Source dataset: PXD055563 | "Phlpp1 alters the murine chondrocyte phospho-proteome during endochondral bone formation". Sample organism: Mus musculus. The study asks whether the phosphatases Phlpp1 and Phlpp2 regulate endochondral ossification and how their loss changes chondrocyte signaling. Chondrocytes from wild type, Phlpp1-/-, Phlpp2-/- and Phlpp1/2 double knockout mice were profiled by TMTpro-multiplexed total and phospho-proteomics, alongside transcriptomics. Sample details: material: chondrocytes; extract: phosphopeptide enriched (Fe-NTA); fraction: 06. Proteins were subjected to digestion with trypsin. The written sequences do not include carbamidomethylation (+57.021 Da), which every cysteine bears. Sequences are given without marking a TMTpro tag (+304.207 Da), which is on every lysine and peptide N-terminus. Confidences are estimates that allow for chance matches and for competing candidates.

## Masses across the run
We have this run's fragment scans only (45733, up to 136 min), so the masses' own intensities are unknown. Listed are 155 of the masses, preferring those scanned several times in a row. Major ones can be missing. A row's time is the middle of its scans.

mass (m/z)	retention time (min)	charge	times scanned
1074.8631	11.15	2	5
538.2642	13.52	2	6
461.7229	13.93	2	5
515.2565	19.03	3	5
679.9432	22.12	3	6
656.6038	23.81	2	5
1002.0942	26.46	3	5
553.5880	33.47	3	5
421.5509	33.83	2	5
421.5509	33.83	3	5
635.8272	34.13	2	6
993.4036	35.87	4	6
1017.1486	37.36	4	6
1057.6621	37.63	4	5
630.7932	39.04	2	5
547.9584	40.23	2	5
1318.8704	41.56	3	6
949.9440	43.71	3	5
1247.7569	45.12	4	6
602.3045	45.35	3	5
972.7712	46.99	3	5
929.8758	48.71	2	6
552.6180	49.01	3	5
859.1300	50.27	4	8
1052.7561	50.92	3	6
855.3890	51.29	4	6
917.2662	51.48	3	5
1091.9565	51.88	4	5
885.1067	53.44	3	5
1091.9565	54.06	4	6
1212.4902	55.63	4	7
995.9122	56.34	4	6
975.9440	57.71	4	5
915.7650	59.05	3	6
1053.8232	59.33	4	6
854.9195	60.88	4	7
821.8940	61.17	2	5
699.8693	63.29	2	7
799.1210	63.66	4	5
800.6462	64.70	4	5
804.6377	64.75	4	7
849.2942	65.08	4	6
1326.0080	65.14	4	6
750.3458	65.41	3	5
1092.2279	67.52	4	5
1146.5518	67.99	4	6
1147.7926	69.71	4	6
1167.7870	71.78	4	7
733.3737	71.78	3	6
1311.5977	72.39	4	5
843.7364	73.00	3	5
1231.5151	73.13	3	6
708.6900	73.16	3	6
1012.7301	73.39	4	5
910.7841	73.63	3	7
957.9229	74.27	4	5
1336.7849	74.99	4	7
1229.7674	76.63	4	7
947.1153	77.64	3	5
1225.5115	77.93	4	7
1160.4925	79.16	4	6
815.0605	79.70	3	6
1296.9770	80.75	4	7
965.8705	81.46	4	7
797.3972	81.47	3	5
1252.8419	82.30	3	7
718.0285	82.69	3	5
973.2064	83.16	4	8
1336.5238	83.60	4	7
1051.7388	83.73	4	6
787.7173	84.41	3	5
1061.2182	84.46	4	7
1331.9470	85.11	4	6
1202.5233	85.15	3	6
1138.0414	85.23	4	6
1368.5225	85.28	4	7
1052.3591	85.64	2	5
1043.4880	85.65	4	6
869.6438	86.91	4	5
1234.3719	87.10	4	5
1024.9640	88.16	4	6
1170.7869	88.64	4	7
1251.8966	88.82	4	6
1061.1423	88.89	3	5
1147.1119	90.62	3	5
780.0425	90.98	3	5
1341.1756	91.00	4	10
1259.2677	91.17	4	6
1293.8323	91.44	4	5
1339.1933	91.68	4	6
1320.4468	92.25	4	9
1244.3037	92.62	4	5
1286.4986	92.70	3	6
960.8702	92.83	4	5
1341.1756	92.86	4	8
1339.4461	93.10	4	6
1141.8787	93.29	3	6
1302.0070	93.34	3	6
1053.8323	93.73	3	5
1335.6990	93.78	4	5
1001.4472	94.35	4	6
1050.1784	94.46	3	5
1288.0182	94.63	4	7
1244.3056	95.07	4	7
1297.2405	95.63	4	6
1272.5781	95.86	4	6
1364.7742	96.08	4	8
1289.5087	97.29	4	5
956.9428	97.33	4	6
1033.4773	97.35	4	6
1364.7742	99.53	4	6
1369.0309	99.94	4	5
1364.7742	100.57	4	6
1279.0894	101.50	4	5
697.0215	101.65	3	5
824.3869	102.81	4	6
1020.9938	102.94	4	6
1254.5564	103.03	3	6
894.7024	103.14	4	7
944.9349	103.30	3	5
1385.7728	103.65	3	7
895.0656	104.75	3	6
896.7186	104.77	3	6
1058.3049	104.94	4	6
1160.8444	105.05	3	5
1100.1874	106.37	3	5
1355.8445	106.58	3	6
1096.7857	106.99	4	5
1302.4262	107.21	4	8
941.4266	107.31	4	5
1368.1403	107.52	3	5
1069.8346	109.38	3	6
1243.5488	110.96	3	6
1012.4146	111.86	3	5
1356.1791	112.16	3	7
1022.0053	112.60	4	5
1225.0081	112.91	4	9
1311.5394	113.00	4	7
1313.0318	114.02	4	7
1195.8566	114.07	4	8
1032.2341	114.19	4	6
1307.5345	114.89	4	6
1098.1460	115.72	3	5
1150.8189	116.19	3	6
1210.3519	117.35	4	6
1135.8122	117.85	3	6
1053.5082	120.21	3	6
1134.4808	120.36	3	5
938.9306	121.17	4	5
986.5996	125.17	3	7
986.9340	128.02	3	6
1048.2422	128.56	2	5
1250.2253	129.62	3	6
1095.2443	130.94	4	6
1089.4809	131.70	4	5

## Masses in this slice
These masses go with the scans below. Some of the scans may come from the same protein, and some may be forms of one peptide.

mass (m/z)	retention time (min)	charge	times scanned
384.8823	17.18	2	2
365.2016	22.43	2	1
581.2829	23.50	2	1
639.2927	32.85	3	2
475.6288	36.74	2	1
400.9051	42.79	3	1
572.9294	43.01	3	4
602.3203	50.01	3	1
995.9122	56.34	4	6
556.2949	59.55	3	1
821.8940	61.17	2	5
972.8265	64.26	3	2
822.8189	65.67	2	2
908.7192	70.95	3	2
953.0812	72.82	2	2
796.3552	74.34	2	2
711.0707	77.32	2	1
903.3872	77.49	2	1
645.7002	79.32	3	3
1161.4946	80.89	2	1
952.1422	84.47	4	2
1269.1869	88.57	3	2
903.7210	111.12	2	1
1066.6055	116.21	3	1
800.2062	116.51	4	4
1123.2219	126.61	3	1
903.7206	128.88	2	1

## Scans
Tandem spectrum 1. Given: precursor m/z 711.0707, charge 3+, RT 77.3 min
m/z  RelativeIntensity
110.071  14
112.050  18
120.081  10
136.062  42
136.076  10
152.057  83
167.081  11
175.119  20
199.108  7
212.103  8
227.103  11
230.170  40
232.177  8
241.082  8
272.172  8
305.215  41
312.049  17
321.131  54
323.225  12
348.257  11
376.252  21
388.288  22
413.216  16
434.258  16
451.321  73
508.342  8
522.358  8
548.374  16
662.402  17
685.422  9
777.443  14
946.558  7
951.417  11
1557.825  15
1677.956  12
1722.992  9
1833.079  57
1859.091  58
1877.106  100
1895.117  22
Matched peaks: y1+ +K at 451.32 | y3+ +SF at 685.42 | b1+ +A at 376.25 | a1+ at 348.26 | immonium F at 120.08 | intact tag at 305.22
Proposed peptides:
#1 AQT[Phospho]SKELSFK (confidence 0.45)
#2 AQTS[Phospho]KELSFK (confidence 0.40)
Localization is not certain.
Protein: Sorbin and SH3 domain-containing protein 2 (Sorbs2, Q3UTJ2)

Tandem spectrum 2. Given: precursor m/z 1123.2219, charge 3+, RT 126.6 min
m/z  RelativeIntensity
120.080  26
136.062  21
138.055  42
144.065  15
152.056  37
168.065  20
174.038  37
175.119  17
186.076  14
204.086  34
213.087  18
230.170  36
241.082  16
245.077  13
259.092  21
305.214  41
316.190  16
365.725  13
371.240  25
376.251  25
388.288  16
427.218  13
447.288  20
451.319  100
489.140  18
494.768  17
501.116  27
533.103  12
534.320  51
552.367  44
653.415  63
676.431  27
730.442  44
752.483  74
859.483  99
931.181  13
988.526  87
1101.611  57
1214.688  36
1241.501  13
Matched peaks: y1+ +K at 451.32 | y2+ +T at 552.37 | y3+ +T at 653.42 | y4+ +V at 752.48 | b1+ +A at 376.25 | b2+ +A at 447.29 | b3+ +S at 534.32 | b5+ +PV at 730.44 | b6+ +E at 859.48 | b7+ +E at 988.53 | b8+ +L at 1101.61 | b9+ +L at 1214.69 | internal-EE-H2O at 241.08 | internal-ED at 245.08 | internal-EE at 259.09 | intact tag at 305.21
Proposed peptides:
#1 AASPVEELLTMEDEGNS[Phospho]DMLVVTTK (confidence 0.80)
#2 AASPVEELLT[Phospho]MEDEGNSDMLVVTTK (confidence 0.20)
Localization is not certain.
Protein: Tax1-binding protein 1 homolog (Tax1bp1, Q3UKC1)

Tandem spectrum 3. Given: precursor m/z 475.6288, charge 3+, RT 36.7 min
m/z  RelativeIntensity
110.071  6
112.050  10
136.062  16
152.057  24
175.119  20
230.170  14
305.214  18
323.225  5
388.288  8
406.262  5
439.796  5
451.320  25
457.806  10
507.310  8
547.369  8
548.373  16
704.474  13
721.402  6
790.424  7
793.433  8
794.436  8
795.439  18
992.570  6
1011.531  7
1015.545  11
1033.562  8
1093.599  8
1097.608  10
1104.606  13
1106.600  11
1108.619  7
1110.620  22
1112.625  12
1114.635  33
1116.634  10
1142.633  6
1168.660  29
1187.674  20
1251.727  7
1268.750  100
Matched peaks: y1+ +K at 451.32 | y2+ +P at 548.37 | y3+ +R at 704.47 | b1+ +T at 406.26 | b2+ +T at 507.31 | b4+ +VD at 721.40 | intact tag at 305.21
Proposed peptides:
#1 TTVDRPK (confidence 0.90)
Protein: Sorbin and SH3 domain-containing protein 2 (Sorbs2, Q3UTJ2)

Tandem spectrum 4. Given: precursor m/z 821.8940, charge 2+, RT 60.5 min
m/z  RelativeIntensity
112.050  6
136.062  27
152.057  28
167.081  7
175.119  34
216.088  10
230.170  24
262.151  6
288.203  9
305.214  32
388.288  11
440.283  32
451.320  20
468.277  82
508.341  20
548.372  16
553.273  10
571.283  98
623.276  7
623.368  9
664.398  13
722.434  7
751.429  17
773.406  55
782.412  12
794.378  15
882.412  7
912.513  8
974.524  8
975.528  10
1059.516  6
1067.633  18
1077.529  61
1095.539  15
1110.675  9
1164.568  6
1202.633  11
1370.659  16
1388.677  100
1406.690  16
Matched peaks: y1+ +R at 175.12 | y5+ at 571.28 | b1+ +Y at 468.28 | b3+ +PV at 664.40 | b4+ +S at 751.43 | y5-H2O+ at 553.27 | y8-H3PO4+ at 794.38 | y11-H3PO4+ at 1077.53 | b7-H3PO4+ at 974.52 | a1+ at 440.28 | intact tag at 305.21
Proposed peptides:
#1 YPVSPGS[Phospho]PPSDR (confidence 0.90)
Protein: RIKEN cDNA 2900026A02 gene (2900026A02Rik, A0A1B0GR85)

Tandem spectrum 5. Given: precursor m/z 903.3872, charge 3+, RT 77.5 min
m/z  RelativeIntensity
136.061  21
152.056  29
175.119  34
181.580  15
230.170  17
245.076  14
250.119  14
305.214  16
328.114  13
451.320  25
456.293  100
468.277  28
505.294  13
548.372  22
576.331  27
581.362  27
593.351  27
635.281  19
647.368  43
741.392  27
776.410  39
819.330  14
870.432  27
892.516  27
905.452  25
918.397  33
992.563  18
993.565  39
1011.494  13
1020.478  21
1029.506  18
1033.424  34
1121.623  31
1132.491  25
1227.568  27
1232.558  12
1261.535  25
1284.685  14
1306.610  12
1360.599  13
Matched peaks: y1+ +R at 175.12 | y5+ at 635.28 | b2+ +AE at 505.29 | b3+ +A at 576.33 | b4+ +A at 647.37 | b5+ +E at 776.41 | b6+ +E at 905.45 | b7+ +D at 1020.48 | y7-H3PO4+ at 819.33 | y8-H3PO4+ at 918.40 | y9-H3PO4+ at 1033.42 | y10-H3PO4+ at 1132.49 | y11-H3PO4+ at 1261.54 | y12-H3PO4+ at 1360.60 | b9-H2O+ at 1232.56 | intact tag at 305.21
Proposed peptides:
#1 AEAAEEDETVEVDVS[Phospho]DEEMAR (confidence 0.99)
Protein: M-phase phosphoprotein 6 (Mphosph6, Q9D1Q1)

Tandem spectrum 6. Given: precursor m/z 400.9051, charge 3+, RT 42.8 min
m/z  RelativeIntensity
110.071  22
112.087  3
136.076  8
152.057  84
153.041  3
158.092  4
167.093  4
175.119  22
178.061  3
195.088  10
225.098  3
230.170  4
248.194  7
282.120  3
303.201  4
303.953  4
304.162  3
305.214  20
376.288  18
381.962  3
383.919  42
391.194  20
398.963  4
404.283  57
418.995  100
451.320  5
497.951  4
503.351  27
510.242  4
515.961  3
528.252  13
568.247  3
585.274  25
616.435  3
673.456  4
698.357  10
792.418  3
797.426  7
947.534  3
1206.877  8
Matched peaks: y1+ +R at 175.12 | y2+ +E at 304.16 | y3+ +S at 391.19 | y4+ +H at 528.25 | y5+ +G at 585.27 | y6+ +L at 698.36 | y7+ +V at 797.43 | b1+ +V at 404.28 | b2+ +V at 503.35 | b3+ +L at 616.44 | b4+ +G at 673.46 | y1-NH3+ at 158.09 | y4-H2O+ at 510.24 | y5-NH3+ at 568.25 | a1+ at 376.29 | internal-GH-CO at 167.09 | internal-GH at 195.09 | internal-HS at 225.10 | internal-GHS at 282.12 | immonium H at 110.07 | immonium R-NH3 at 112.09 | intact tag at 305.21
Proposed peptides:
#1 VVLGHSER (confidence 0.99)
Protein: Triosephosphate isomerase (Tpi1, P17751)

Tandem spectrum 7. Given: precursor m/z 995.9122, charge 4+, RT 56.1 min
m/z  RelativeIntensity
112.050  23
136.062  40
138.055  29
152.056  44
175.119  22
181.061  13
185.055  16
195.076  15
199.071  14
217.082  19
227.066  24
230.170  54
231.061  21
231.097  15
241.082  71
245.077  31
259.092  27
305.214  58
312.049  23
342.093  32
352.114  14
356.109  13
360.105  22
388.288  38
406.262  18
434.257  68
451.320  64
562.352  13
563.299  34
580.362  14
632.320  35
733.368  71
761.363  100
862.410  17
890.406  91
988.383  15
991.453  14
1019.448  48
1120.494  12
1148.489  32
Matched peaks: y1+ +K at 451.32 | y2+ +E at 580.36 | b1+ +E at 434.26 | b2+ +E at 563.30 | b5+ +S[Phospho]EE at 988.38 | y2-H2O+ at 562.35 | b3-H3PO4+ at 632.32 | b4-H3PO4+ at 761.36 | b5-H3PO4+ at 890.41 | b6-H3PO4+ at 1019.45 | b7-H3PO4+ at 1148.49 | a1+ at 406.26 | internal-ED-CO at 217.08 | internal-ED-H2O at 227.07 | internal-DD at 231.06 | internal-EE-CO at 231.10 | internal-EE-H2O at 241.08 | internal-ED at 245.08 | internal-EE at 259.09 | internal-EDD-H2O at 342.09 | internal-EDD at 360.11 | intact tag at 305.21
Proposed peptides:
#1 EES[Phospho]EEEEEDDEDDDEEDEEEEKEK (confidence 0.90)
Protein: Protein DEK (Dek, Q7TNV0)

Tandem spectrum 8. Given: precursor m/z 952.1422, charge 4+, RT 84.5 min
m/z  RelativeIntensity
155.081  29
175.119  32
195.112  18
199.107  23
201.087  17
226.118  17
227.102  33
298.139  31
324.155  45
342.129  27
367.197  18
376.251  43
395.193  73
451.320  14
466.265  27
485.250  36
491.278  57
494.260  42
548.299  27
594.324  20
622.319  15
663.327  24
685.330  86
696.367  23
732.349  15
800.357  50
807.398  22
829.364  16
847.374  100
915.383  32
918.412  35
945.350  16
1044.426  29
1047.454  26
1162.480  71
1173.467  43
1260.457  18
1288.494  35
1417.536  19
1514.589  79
Matched peaks: y1+ +R at 175.12 | y3+ +YF at 485.25 | y5+ +AE at 685.33 | y6+ +D at 800.36 | y7+ +D at 915.38 | y8+ +E at 1044.43 | y9+ +E at 1173.47 | y10+ +D at 1288.49 | y11+ +E at 1417.54 | y12+ +P at 1514.59 | b1+ +A at 376.25 | b2+ +D at 491.28 | b3+ +G at 548.30 | b4+ +D at 663.33 | b6+ +S[Phospho]D at 945.35 | b9+ +AED at 1260.46 | b5-H3PO4+ at 732.35 | b6-H3PO4+ at 847.37 | b7-H3PO4+ at 918.41 | b8-H3PO4+ at 1047.45 | b9-H3PO4+ at 1162.48 | internal-PG at 155.08 | internal-PP at 195.11 | internal-PE-CO at 199.11 | internal-AE at 201.09 | internal-QP at 226.12 | internal-PE at 227.10 | internal-PEA at 298.14 | internal-PPE at 324.16 | internal-EDP at 342.13 | internal-APPE at 395.19 | internal-PPEAV at 494.26
Proposed peptides:
#1 ADGDS[Phospho]DAEDPGAPPEAVGAGQPEDEEDDAEYFR (confidence 0.99)
Protein: Suppressor of SWI4 1 homolog (Ppan, Q91YU8)

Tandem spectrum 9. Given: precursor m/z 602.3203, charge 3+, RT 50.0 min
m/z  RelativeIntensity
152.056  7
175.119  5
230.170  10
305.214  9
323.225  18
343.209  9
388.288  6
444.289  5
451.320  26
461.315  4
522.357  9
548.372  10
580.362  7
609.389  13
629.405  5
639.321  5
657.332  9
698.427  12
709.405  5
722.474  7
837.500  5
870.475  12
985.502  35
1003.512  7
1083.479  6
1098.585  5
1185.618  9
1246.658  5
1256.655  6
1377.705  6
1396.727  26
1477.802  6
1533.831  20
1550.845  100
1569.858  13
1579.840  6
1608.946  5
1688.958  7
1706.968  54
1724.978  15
Matched peaks: y1+ +K at 451.32 | y2+ +A at 522.36 | y3+ +S at 609.39 | y4+ +L at 722.47 | y5+ +D at 837.50 | b1+ +R at 461.32 | b3+ +PA at 629.41 | b7+ at 1083.48 | y10-H3PO4+ at 1246.66 | b4-H3PO4+ at 698.43 | b6-H3PO4+ at 870.48 | b7-H3PO4+ at 985.50 | b8-H3PO4+ at 1098.59 | b9-H3PO4+ at 1185.62 | b10-H3PO4+ at 1256.66 | intact tag at 305.21
Proposed peptides:
#1 RPAS[Phospho]GDDLSAK (confidence 0.99)
Protein: DCN1-like protein 4 (Dcun1d4, Q8CCA0)

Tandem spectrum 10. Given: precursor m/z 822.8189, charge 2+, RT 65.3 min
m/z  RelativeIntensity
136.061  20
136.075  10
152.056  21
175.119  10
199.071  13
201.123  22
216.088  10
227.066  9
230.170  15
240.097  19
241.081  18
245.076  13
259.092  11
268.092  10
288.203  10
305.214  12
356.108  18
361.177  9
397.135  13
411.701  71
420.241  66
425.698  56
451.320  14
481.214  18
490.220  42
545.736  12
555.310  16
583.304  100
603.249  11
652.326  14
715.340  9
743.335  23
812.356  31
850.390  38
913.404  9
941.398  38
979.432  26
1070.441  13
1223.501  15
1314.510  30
Matched peaks: b1+ +D at 420.24 | b2+ +Y at 583.30 | b3+ +C at 743.34 | b4-H3PO4+ at 812.36 | b5-H3PO4+ at 941.40 | b6-H3PO4+ at 1070.44 | b8-H3PO4+ at 1314.51 | a2+ at 555.31 | a3+ at 715.34 | immonium Y at 136.08 | intact tag at 305.21
Proposed peptides:
#1 DYCS[Phospho]EEEDIT (confidence 0.99)
Protein: Uncharacterized protein C1orf21 homolog (Q8K207)

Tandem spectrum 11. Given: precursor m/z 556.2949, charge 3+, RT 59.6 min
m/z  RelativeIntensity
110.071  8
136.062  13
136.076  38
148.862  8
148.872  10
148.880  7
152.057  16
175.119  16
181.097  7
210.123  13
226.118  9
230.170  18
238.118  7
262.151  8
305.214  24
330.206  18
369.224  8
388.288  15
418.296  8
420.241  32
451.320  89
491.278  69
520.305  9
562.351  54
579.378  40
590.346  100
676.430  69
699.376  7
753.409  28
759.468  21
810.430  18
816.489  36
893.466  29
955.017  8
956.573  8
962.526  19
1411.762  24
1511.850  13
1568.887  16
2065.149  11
Matched peaks: y1+ +K at 451.32 | y2+ +Q at 579.38 | y3+ +P at 676.43 | b1+ +D at 420.24 | b2+ +A at 491.28 | b3+ +V at 590.35 | b4+ +Y at 753.41 | b5+ +G at 810.43 | y3-NH3++ at 330.21 | y4-H3PO4+ at 759.47 | y5-H3PO4+ at 816.49 | b6-H3PO4+ at 893.47 | a3+ at 562.35 | internal-PQ at 226.12 | immonium Y at 136.08 | intact tag at 305.21
Proposed peptides:
#1 DAVYGT[Phospho]PQK (confidence 0.99)
Protein: Isoform 2 of Choline transporter-like protein 2 (Slc44a2, Q8BY89-2) (or a close relative)

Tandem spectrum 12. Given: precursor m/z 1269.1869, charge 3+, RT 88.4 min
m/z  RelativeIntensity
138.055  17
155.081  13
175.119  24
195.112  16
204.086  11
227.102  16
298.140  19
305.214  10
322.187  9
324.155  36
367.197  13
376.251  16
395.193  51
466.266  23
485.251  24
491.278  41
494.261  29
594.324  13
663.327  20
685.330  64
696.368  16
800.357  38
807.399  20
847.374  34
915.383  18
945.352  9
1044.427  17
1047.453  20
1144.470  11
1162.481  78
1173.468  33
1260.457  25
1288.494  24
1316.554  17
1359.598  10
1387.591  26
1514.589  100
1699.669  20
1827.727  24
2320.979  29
The same neutral mass as scan 8, at another charge, but 4 min later. The peaks in common include that scan's y3+, y5+, y6+, y7+, y8+, y9+, y10+ and y12+.
Matched peaks: y1+ +R at 175.12 | y2+ +F at 322.19 | y3+ +Y at 485.25 | y5+ +AE at 685.33 | y6+ +D at 800.36 | y7+ +D at 915.38 | y8+ +E at 1044.43 | y9+ +E at 1173.47 | y10+ +D at 1288.49 | y12+ +PE at 1514.59 | y14+ +GQ at 1699.67 | y16+ +GA at 1827.73 | y21+ at 2320.98 | b1+ +A at 376.25 | b2+ +D at 491.28 | b4+ +GD at 663.33 | b6+ +S[Phospho]D at 945.35 | b9+ +AED at 1260.46 | b6-H3PO4+ at 847.37 | b8-H3PO4+ at 1047.45 | b9-H3PO4+ at 1162.48 | b11-H3PO4+ at 1316.55 | b12-H3PO4+ at 1387.59 | internal-PG at 155.08 | internal-PP at 195.11 | internal-PE at 227.10 | internal-PEA at 298.14 | internal-PPE at 324.16 | internal-APPE at 395.19 | internal-PPEAV at 494.26 | intact tag at 305.21
Proposed peptides:
#1 ADGDS[Phospho]DAEDPGAPPEAVGAGQPEDEEDDAEYFR (confidence 0.99)
Protein: Suppressor of SWI4 1 homolog (Ppan, Q91YU8)

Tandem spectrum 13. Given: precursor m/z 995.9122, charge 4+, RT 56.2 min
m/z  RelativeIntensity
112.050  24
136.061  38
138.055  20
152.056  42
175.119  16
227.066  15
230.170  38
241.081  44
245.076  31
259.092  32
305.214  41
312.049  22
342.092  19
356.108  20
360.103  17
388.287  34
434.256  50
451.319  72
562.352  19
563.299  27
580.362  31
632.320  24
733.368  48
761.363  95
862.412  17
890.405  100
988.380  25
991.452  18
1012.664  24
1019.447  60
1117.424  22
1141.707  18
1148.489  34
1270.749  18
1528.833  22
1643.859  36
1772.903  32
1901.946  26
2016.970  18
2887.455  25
The same precursor as scan 7 and at about the same time. Shared peaks include scan 7's b1+, b2+, b5+, y1+ and y2+.
Matched peaks: y1+ +K at 451.32 | y2+ +E at 580.36 | y3+ +K at 1012.66 | y4+ +E at 1141.71 | y5+ +E at 1270.75 | y7+ +EE at 1528.83 | y8+ +D at 1643.86 | y9+ +E at 1772.90 | y10+ +E at 1901.95 | y11+ +D at 2016.97 | b1+ +E at 434.26 | b2+ +E at 563.30 | b5+ +S[Phospho]EE at 988.38 | b6+ +E at 1117.42 | y2-H2O+ at 562.35 | b3-H3PO4+ at 632.32 | b4-H3PO4+ at 761.36 | b5-H3PO4+ at 890.41 | b6-H3PO4+ at 1019.45 | b7-H3PO4+ at 1148.49 | internal-ED-H2O at 227.07 | internal-EE-H2O at 241.08 | internal-ED at 245.08 | internal-EE at 259.09 | internal-EDD-H2O at 342.09 | internal-EDD at 360.10 | intact tag at 305.21
Proposed peptides:
#1 EES[Phospho]EEEEEDDEDDDEEDEEEEKEK (confidence 0.99)
Protein: Protein DEK (Dek, Q7TNV0)

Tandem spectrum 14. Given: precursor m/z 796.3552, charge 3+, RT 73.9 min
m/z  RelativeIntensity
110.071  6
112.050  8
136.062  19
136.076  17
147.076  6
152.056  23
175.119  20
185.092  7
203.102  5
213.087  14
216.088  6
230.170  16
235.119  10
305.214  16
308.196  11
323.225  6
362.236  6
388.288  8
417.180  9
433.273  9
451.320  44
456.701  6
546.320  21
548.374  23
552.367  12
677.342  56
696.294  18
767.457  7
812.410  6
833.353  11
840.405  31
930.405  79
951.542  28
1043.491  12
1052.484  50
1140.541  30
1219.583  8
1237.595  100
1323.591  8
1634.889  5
Matched peaks: y1+ +R at 175.12 | b1+ +G at 362.24 | b2+ +A at 433.27 | b4+ +ED at 677.34 | b5+ +Y at 840.41 | b7+ +PD at 1052.48 | y6-H3PO4+ at 696.29 | y7-H3PO4+ at 833.35 | y7-H3PO4++ at 417.18 | y8-H3PO4+ at 930.41 | y9-H3PO4+ at 1043.49 | y10-H3PO4+ at 1140.54 | y11-H3PO4+ at 1237.60 | a5+ at 812.41 | internal-PD-CO at 185.09 | internal-PD at 213.09 | internal-PH at 235.12 | internal-PPL at 308.20 | immonium H at 110.07 | immonium Y at 136.08 | intact tag at 305.21
Proposed peptides:
#1 GAEDYPDPPLPHS[Phospho]YSSDR (confidence 0.35)
#2 GAEDYPDPPLPHSYSS[Phospho]DR (confidence 0.30)
#3 GAEDYPDPPLPHSYS[Phospho]SDR (confidence 0.30)
Localization is not certain.
Protein: Sorbin and SH3 domain-containing protein 2 (Sorbs2, Q3UTJ2)

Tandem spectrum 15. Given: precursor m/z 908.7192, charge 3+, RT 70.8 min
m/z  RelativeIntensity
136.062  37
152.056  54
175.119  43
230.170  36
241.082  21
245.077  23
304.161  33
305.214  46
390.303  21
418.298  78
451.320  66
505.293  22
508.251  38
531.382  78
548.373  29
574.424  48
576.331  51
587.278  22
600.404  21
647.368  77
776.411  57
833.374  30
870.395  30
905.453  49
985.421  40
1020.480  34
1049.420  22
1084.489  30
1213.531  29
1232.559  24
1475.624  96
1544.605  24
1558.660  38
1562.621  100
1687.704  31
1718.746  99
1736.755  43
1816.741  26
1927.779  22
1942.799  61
Against scan 5, this peptide measures about 16.00 Da heavier. Recurring here: that scan's b2+, b3+, b4+, b5+, b6+, b7+ and y1+.
Matched peaks: y1+ +R at 175.12 | b2+ +AE at 505.29 | b3+ +A at 576.33 | b4+ +A at 647.37 | b5+ +E at 776.41 | b6+ +E at 905.45 | b7+ +D at 1020.48 | y5-CH4SO+ at 587.28 | y9-H3PO4+ at 1049.42 | b9-H2O+ at 1232.56 | intact tag at 305.21
Proposed peptides:
#1 AEAAEEDETVEVDVS[Phospho]DEEM[Oxidation]AR (confidence 0.85)
Protein: M-phase phosphoprotein 6 (Mphosph6, Q9D1Q1)

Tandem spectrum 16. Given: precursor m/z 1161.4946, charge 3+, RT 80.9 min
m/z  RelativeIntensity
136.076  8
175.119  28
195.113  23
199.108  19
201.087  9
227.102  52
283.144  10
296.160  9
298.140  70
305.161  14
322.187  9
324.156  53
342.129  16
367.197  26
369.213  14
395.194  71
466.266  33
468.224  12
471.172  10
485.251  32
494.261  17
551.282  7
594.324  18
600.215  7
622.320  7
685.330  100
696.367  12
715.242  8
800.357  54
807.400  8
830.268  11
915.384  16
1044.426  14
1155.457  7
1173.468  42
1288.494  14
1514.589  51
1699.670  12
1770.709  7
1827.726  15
Against scan 12, the neutral mass is about 323.08 Da lighter. Shared peaks include scan 12's y6+, y7+, y8+, y9+, y10+, y12+, y14+ and y16+.
Matched peaks: y1+ +R at 175.12 | y2+ +F at 322.19 | y3+ +Y at 485.25 | y5+ +AE at 685.33 | y6+ +D at 800.36 | y7+ +D at 915.38 | y8+ +E at 1044.43 | y9+ +E at 1173.47 | y10+ +D at 1288.49 | y12+ +PE at 1514.59 | y14+ +GQ at 1699.67 | y15+ +A at 1770.71 | y16+ +G at 1827.73 | y2-NH3+ at 305.16 | y3-NH3+ at 468.22 | y9-H2O+ at 1155.46 | internal-PP at 195.11 | internal-PE-CO at 199.11 | internal-AE at 201.09 | internal-PE at 227.10 | internal-PEA at 298.14 | internal-PPE at 324.16 | internal-EDP at 342.13 | internal-APPE at 395.19 | internal-PEDE at 471.17 | internal-PPEAV at 494.26 | internal-PPEAVG at 551.28 | internal-PEDEE at 600.22 | internal-PEDEED at 715.24 | immonium Y at 136.08
Proposed peptides:
#1 DSDAEDPGAPPEAVGAGQPEDEEDDAEYFR (confidence 0.90)
Protein: Suppressor of SWI4 1 homolog (Ppan, Q91YU8)

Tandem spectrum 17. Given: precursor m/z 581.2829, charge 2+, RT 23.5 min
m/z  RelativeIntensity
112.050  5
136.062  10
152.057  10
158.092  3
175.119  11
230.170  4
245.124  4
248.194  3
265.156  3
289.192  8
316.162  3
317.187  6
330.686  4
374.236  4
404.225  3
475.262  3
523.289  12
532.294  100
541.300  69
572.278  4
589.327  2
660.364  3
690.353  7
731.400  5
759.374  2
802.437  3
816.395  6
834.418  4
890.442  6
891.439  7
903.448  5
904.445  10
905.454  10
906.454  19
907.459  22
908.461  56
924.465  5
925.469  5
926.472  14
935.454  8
Matched peaks: y1+ +R at 175.12 | y4+ +AAS at 404.23 | y5+ +A at 475.26 | y7+ +TN at 690.35 | y1-NH3+ at 158.09 | y2-NH3+ at 245.12 | y3-NH3+ at 316.16 | b3-H3PO4+ at 589.33 | b4-H3PO4+ at 660.36 | b5-H3PO4+ at 731.40 | b6-H3PO4+ at 802.44 | precursor-H3PO4++ at 532.29 | precursor-H2O++ at 572.28
Proposed peptides:
#1 S[Phospho]TNAAASR (confidence 0.99)
Protein: Arginine and glutamate-rich protein 1 (Arglu1, Q3UL36)

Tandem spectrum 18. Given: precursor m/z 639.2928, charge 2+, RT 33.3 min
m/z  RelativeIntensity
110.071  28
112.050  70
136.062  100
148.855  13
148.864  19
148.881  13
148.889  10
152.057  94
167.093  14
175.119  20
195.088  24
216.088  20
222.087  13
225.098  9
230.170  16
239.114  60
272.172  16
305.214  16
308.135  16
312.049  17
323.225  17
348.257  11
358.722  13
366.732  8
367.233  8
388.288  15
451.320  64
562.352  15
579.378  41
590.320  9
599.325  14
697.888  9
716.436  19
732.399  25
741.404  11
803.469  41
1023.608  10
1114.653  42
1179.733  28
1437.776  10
Matched peaks: nothing assigned
Proposed peptides: no peptide assigned

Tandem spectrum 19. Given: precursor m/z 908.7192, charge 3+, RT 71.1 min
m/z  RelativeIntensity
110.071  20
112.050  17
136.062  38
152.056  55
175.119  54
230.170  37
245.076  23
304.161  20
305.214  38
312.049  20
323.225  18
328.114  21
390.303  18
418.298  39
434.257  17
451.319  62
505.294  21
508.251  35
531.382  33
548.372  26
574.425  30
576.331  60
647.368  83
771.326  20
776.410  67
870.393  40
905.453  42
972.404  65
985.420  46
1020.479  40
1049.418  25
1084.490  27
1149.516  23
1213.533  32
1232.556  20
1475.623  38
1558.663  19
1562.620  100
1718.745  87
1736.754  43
Same precursor as scan 15 and at about the same time. The peaks in common include scan 15's b2+, b3+, b4+, b5+, b6+, b7+ and y1+.
Matched peaks: y1+ +R at 175.12 | b2+ +AE at 505.29 | b3+ +A at 576.33 | b4+ +A at 647.37 | b5+ +E at 776.41 | b6+ +E at 905.45 | b7+ +D at 1020.48 | b8+ +E at 1149.52 | y9-H3PO4+ at 1049.42 | b9-H2O+ at 1232.56 | intact tag at 305.21
Proposed peptides:
#1 AEAAEEDETVEVDVS[Phospho]DEEM[Oxidation]AR (confidence 0.90)
Protein: M-phase phosphoprotein 6 (Mphosph6, Q9D1Q1)

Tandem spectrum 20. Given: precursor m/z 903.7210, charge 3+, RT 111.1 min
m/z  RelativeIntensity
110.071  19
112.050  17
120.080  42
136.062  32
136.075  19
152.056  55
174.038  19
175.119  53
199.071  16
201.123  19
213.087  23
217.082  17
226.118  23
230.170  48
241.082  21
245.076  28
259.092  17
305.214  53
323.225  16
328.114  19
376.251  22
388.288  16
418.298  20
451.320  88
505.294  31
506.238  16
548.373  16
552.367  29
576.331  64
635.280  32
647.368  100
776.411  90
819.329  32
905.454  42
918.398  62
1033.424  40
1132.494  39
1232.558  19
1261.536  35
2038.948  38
Matched peaks: y1+ +R at 175.12 | y4+ +EMA at 506.24 | y5+ +E at 635.28 | b1+ +A at 376.25 | b2+ +E at 505.29 | b3+ +A at 576.33 | b4+ +A at 647.37 | b5+ +E at 776.41 | b6+ +E at 905.45 | y7-H3PO4+ at 819.33 | y8-H3PO4+ at 918.40 | y9-H3PO4+ at 1033.42 | y10-H3PO4+ at 1132.49 | y11-H3PO4+ at 1261.54 | b9-H2O+ at 1232.56 | internal-TV at 201.12 | internal-ED-CO at 217.08 | internal-EE-H2O at 241.08 | internal-ED at 245.08 | internal-EE at 259.09 | intact tag at 305.21
Proposed peptides:
#1 AEAAEEDETVEVDVS[Phospho]DEEMAR isolated at M+1 (confidence 0.99)
Protein: M-phase phosphoprotein 6 (Mphosph6, Q9D1Q1)

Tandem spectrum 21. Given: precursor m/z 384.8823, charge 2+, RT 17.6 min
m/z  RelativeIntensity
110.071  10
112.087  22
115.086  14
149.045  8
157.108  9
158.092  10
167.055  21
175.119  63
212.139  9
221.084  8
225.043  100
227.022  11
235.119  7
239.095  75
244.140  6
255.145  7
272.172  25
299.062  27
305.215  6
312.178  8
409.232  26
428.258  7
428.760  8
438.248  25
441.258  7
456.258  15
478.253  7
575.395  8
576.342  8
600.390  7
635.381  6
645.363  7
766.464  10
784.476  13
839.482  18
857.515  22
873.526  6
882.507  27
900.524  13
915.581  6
Matched peaks: nothing assigned
Proposed peptides: unassigned

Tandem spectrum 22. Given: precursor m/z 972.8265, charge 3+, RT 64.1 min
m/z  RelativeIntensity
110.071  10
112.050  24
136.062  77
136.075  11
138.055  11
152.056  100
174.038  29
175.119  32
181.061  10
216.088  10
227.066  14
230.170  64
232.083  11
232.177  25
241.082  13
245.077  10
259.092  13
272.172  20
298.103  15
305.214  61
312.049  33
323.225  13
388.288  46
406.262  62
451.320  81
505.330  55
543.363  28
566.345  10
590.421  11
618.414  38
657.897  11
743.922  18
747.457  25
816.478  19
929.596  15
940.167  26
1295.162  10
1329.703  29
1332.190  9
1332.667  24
Matched peaks: y1+ +K at 451.32 | y4++ +TTK at 543.36 | y6++ +ND at 657.90 | y8++ +GD at 743.92 | b1+ +T at 406.26 | b2+ +V at 505.33 | b3+ +L at 618.41 | b4+ +E at 747.46 | b5-H3PO4+ at 816.48 | b11-H3PO4+ at 1332.67 | a3+ at 590.42 | precursor-H3PO4+++ at 940.17 | intact tag at 305.21
Proposed peptides:
#1 TVLES[Phospho]GGETGDGDNDTTKK (confidence 0.90)
#2 TVLESGGET[Phospho]GDGDNDTTKK (confidence 0.10)
Localization is not certain.
Protein: H/ACA ribonucleoprotein complex subunit DKC1 (Dkc1, Q9ESX5)

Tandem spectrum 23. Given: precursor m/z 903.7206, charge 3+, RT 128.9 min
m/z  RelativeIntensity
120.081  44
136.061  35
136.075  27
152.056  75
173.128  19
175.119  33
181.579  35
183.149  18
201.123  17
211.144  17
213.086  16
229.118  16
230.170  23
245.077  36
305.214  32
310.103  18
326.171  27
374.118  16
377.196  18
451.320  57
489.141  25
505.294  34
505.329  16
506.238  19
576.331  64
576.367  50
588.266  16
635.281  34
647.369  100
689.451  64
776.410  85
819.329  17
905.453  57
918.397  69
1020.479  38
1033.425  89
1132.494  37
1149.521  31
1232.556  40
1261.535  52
Matched peaks: y1+ +R at 175.12 | y3+ +MA at 377.20 | y4+ +E at 506.24 | y5+ +E at 635.28 | b2+ +AE at 505.29 | b3+ +A at 576.33 | b4+ +A at 647.37 | b5+ +E at 776.41 | b6+ +E at 905.45 | b7+ +D at 1020.48 | b8+ +E at 1149.52 | y7-H3PO4+ at 819.33 | y8-H3PO4+ at 918.40 | y9-H3PO4+ at 1033.43 | y10-H3PO4+ at 1132.49 | y11-H3PO4+ at 1261.54 | b9-H2O+ at 1232.56 | internal-TV-CO at 173.13 | internal-TV at 201.12 | internal-VE at 229.12 | internal-ED at 245.08 | internal-EED at 374.12 | intact tag at 305.21
Proposed peptides:
#1 AEAAEEDETVEVDVS[Phospho]DEEMAR isolated at M+1 (confidence 0.99)
Protein: M-phase phosphoprotein 6 (Mphosph6, Q9D1Q1)

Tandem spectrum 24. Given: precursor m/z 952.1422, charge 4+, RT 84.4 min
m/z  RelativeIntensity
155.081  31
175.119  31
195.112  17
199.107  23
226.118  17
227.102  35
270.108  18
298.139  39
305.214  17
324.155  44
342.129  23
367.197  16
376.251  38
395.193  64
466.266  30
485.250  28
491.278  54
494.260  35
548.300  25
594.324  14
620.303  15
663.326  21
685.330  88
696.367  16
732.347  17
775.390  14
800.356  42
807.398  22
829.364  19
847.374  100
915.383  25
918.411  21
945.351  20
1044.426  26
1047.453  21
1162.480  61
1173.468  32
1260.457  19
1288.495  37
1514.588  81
Same precursor as scan 8 and at about the same time. Recurring here: scan 8's y3+, y5+, y6+, y7+, y8+, y9+, y10+ and y12+.
Matched peaks: y1+ +R at 175.12 | y3+ +YF at 485.25 | y5+ +AE at 685.33 | y6+ +D at 800.36 | y7+ +D at 915.38 | y8+ +E at 1044.43 | y9+ +E at 1173.47 | y10+ +D at 1288.50 | y12+ +PE at 1514.59 | b1+ +A at 376.25 | b2+ +D at 491.28 | b3+ +G at 548.30 | b4+ +D at 663.33 | b6+ +S[Phospho]D at 945.35 | b9+ +AED at 1260.46 | b5-H3PO4+ at 732.35 | b6-H3PO4+ at 847.37 | b7-H3PO4+ at 918.41 | b8-H3PO4+ at 1047.45 | b9-H3PO4+ at 1162.48 | internal-PG at 155.08 | internal-PP at 195.11 | internal-PE-CO at 199.11 | internal-QP at 226.12 | internal-PE at 227.10 | internal-DPG at 270.11 | internal-PEA at 298.14 | internal-PPE at 324.16 | internal-EDP at 342.13 | internal-APPE at 395.19 | internal-PPEAV at 494.26 | intact tag at 305.21
Proposed peptides:
#1 ADGDS[Phospho]DAEDPGAPPEAVGAGQPEDEEDDAEYFR (confidence 0.99)
Protein: Suppressor of SWI4 1 homolog (Ppan, Q91YU8)

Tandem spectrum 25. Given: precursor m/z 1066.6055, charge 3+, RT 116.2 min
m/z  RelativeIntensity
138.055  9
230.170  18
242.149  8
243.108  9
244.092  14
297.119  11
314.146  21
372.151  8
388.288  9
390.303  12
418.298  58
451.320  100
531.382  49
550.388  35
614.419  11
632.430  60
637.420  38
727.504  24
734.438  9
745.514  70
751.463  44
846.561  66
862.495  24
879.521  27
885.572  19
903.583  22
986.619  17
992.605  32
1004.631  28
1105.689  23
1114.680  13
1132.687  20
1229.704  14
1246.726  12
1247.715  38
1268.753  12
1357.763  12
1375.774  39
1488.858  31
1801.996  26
Matched peaks: y1+ +K at 451.32 | y2+ +V at 550.39 | y3+ +S at 637.42 | y4+ +N at 751.46 | y5+ +Q at 879.52 | y6+ +L at 992.61 | y7+ +L at 1105.69 | y8+ +Y at 1268.75 | b1+ +I at 418.30 | b2+ +I at 531.38 | b3+ +T at 632.43 | b4+ +I at 745.51 | b5+ +T at 846.56 | b6+ +G at 903.58 | b7+ +T at 1004.63 | b8+ +Q at 1132.69 | b9+ +D at 1247.72 | b10+ +Q at 1375.77 | b11+ +I at 1488.86 | b14+ +QNA at 1802.00 | y5-NH3+ at 862.50 | b3-H2O+ at 614.42 | b4-H2O+ at 727.50 | b6-H2O+ at 885.57 | b7-H2O+ at 986.62 | b8-H2O+ at 1114.68 | b9-H2O+ at 1229.70 | b10-H2O+ at 1357.76 | a1+ at 390.30 | internal-QI at 242.15 | internal-QN at 243.11 | internal-QD at 244.09 | internal-QNA at 314.15 | internal-QDQ at 372.15
Proposed peptides:
#1 IITITGTQDQIQNAQYLLQNSVK (confidence 0.99)
Protein: Heterogeneous nuclear ribonucleoprotein K (Hnrnpk, P61979)

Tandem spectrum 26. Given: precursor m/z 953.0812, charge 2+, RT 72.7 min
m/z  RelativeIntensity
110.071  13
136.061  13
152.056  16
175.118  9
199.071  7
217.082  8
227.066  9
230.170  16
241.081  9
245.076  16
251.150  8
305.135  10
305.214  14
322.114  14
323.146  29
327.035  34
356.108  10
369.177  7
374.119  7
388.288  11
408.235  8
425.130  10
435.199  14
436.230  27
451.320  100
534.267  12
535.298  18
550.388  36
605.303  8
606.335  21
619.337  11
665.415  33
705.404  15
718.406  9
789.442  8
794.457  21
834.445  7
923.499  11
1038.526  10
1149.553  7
Matched peaks: nothing assigned
Proposed peptides: no peptide assigned

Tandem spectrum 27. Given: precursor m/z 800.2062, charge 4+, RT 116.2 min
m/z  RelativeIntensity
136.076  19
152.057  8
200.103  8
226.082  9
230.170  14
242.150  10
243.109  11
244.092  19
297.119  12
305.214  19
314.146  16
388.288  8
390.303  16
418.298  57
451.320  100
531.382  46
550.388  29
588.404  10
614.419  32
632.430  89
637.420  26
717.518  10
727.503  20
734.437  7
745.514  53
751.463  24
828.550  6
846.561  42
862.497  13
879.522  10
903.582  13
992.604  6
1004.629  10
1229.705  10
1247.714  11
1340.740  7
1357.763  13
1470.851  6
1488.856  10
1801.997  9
The same neutral mass as scan 25, in a different charge state and at about the same time. Recurring here: that scan's b11+, b14+, y1+, y2+, y3+, y4+, y5+ and y6+.
Matched peaks: y1+ +K at 451.32 | y2+ +V at 550.39 | y3+ +S at 637.42 | y4+ +N at 751.46 | y5+ +Q at 879.52 | y6+ +L at 992.60 | b1+ +I at 418.30 | b2+ +I at 531.38 | b3+ +T at 632.43 | b4+ +I at 745.51 | b5+ +T at 846.56 | b6+ +G at 903.58 | b7+ +T at 1004.63 | b9+ +QD at 1247.71 | b11+ +QI at 1488.86 | b14+ +QNA at 1802.00 | y5-NH3+ at 862.50 | b3-H2O+ at 614.42 | b4-H2O+ at 727.50 | b5-H2O+ at 828.55 | b9-H2O+ at 1229.71 | b10-H2O+ at 1357.76 | b11-H2O+ at 1470.85 | a1+ at 390.30 | a4+ at 717.52 | internal-AQ at 200.10 | internal-QI at 242.15 | internal-QN at 243.11 | internal-QD at 244.09 | internal-QNA at 314.15 | immonium Y at 136.08 | intact tag at 305.21
Proposed peptides:
#1 IITITGTQDQIQNAQYLLQNSVK (confidence 0.99)
Protein: Heterogeneous nuclear ribonucleoprotein K (Hnrnpk, P61979)

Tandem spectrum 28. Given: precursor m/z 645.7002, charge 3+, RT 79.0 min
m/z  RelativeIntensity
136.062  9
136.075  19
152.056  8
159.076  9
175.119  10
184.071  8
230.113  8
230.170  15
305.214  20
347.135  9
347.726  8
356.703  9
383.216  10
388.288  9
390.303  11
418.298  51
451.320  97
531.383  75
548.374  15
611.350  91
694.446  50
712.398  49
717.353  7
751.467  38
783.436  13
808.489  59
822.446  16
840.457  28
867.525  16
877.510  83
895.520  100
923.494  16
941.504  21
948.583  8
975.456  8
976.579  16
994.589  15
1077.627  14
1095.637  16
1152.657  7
Matched peaks: y1+ +K at 451.32 | y2+ +C at 611.35 | y3+ +T at 712.40 | y3++ at 356.70 | y4+ +A at 783.44 | y5+ +G at 840.46 | y6+ +T at 941.50 | b1+ +I at 418.30 | b2+ +I at 531.38 | b3+ +Y at 694.45 | b4+ +G at 751.47 | b5+ +G at 808.49 | b6+ +S at 895.52 | b7+ +V at 994.59 | b8+ +T at 1095.64 | b9+ +G at 1152.66 | y4-H2O++ at 383.22 | y5-H2O+ at 822.45 | y6-H2O+ at 923.49 | b6-H2O+ at 877.51 | b7-H2O+ at 976.58 | b8-H2O+ at 1077.63 | a1+ at 390.30 | a6+ at 867.53 | internal-TG at 159.08 | internal-TGA at 230.11 | immonium Y at 136.08 | intact tag at 305.21
Proposed peptides:
#1 IIYGGSVTGATCK (confidence 0.99)
Protein: Triosephosphate isomerase (Tpi1, P17751)

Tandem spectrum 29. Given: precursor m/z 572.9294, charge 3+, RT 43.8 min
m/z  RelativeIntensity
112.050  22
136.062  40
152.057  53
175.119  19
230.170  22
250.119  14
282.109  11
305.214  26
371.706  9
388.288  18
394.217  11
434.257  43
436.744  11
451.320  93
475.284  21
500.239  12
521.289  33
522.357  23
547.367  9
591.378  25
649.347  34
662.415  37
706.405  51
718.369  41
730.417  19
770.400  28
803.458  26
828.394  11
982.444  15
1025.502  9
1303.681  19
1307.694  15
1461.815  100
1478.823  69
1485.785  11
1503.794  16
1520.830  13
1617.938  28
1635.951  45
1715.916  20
Matched peaks: y1+ +K at 451.32 | y2+ +A at 522.36 | b1+ +E at 434.26 | b2+ +S at 521.29 | b3+ +Q at 649.35 | y3-H3PO4+ at 591.38 | y4-H3PO4+ at 706.41 | y5-H3PO4+ at 803.46 | b4-H3PO4+ at 718.37 | intact tag at 305.21
Proposed peptides:
#1 ESQS[Phospho]PDS[Phospho]AK (confidence 0.99)
Protein: a variant or close relative of Sorbin and SH3 domain-containing protein 2 (Sorbs2, Q3UTJ2)

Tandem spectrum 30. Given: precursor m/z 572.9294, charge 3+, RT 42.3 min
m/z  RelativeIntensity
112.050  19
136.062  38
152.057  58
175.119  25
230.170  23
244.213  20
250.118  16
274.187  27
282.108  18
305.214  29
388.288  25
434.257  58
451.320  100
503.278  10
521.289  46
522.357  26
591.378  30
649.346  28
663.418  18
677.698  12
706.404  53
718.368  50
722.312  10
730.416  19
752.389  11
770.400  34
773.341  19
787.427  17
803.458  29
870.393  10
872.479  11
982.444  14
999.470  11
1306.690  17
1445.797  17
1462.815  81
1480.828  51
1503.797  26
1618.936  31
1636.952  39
The same precursor as scan 29. The peaks in common include scan 29's b1+, b2+, b3+, y1+ and y2+.
Matched peaks: y1+ +K at 451.32 | y2+ +A at 522.36 | b1+ +E at 434.26 | b2+ +S at 521.29 | b3+ +Q at 649.35 | y3-H3PO4+ at 591.38 | y4-H3PO4+ at 706.40 | y5-H3PO4+ at 803.46 | b2-H2O+ at 503.28 | b4-H3PO4+ at 718.37 | intact tag at 305.21
Proposed peptides:
#1 ESQS[Phospho]PDS[Phospho]AK (confidence 0.99)
Protein: a variant or close relative of Sorbin and SH3 domain-containing protein 2 (Sorbs2, Q3UTJ2)

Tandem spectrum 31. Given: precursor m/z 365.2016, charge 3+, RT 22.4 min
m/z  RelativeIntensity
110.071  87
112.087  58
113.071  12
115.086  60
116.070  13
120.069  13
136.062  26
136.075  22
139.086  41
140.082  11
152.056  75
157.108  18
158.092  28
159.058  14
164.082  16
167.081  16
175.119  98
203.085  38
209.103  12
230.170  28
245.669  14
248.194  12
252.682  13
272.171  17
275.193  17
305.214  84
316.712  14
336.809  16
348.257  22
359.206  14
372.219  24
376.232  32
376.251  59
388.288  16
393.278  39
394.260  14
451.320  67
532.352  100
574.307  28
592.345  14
Matched peaks: nothing assigned
Proposed peptides: unknown

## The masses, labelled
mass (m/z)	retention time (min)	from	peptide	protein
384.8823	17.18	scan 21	no label	-
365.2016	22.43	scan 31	no label	-
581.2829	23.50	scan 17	S[Phospho]TNAAASR	Arglu1
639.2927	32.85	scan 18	no label	-
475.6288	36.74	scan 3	TTVDRPK	Sorbs2
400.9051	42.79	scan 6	VVLGHSER	Tpi1
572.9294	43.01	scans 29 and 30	ESQS[Phospho]PDS[Phospho]AK	a variant or close relative of Sorbs2
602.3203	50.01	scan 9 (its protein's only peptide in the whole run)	RPAS[Phospho]GDDLSAK	Dcun1d4 (rests on one peptide)
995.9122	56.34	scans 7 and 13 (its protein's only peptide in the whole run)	EES[Phospho]EEEEEDDEDDDEEDEEEEKEK	Dek (rests on one peptide)
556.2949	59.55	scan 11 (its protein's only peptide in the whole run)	DAVYGT[Phospho]PQK	Slc44a2 (or a close relative) (rests on one peptide)
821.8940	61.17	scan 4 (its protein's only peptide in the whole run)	YPVSPGS[Phospho]PPSDR	RIKEN cDNA 2900026A02 gene (A0A1B0GR85) (rests on one peptide)
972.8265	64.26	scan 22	TVLES[Phospho]GGETGDGDNDTTKK (site uncertain)	Dkc1
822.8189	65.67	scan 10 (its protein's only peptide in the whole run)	DYCS[Phospho]EEEDIT	Uncharacterized protein C1orf21 homolog (Q8K207) (rests on one peptide)
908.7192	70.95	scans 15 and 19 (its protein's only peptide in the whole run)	AEAAEEDETVEVDVS[Phospho]DEEM[Oxidation]AR	Mphosph6 (rests on one peptide)
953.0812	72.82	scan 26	no label	-
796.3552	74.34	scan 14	GAEDYPDPPLPHS[Phospho]YSSDR (site uncertain)	Sorbs2
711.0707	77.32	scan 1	AQT[Phospho]SKELSFK (site uncertain)	Sorbs2
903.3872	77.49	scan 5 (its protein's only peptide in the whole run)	AEAAEEDETVEVDVS[Phospho]DEEMAR	Mphosph6 (rests on one peptide)
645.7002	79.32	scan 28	IIYGGSVTGATCK	Tpi1
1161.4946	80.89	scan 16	DSDAEDPGAPPEAVGAGQPEDEEDDAEYFR	Ppan
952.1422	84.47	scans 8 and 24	ADGDS[Phospho]DAEDPGAPPEAVGAGQPEDEEDDAEYFR	Ppan
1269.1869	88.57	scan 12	ADGDS[Phospho]DAEDPGAPPEAVGAGQPEDEEDDAEYFR	Ppan
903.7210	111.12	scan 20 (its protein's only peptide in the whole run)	AEAAEEDETVEVDVS[Phospho]DEEMAR isolated at M+1	Mphosph6 (rests on one peptide)
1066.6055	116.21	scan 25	IITITGTQDQIQNAQYLLQNSVK	Hnrnpk
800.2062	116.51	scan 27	IITITGTQDQIQNAQYLLQNSVK	Hnrnpk
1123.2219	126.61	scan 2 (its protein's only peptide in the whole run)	AASPVEELLTMEDEGNS[Phospho]DMLVVTTK (site uncertain)	Tax1bp1 (rests on one peptide)
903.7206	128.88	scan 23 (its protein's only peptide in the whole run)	AEAAEEDETVEVDVS[Phospho]DEEMAR isolated at M+1	Mphosph6 (rests on one peptide)

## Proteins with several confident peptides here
- Scans 1, 3, 14, 29 and 30: 4 peptides of Sorbin and SH3 domain-containing protein 2 (Sorbs2, Q3UTJ2) or of its close relatives.
- Scans 6 and 28: 2 peptides of Triosephosphate isomerase (Tpi1, P17751). These scans cover residues 92-99 and 207-219 of its 249 residues.
- Scans 8, 12, 16 and 24: 2 peptides of Suppressor of SWI4 1 homolog (Ppan, Q91YU8). These scans cover residues 358-390 of its 470 residues.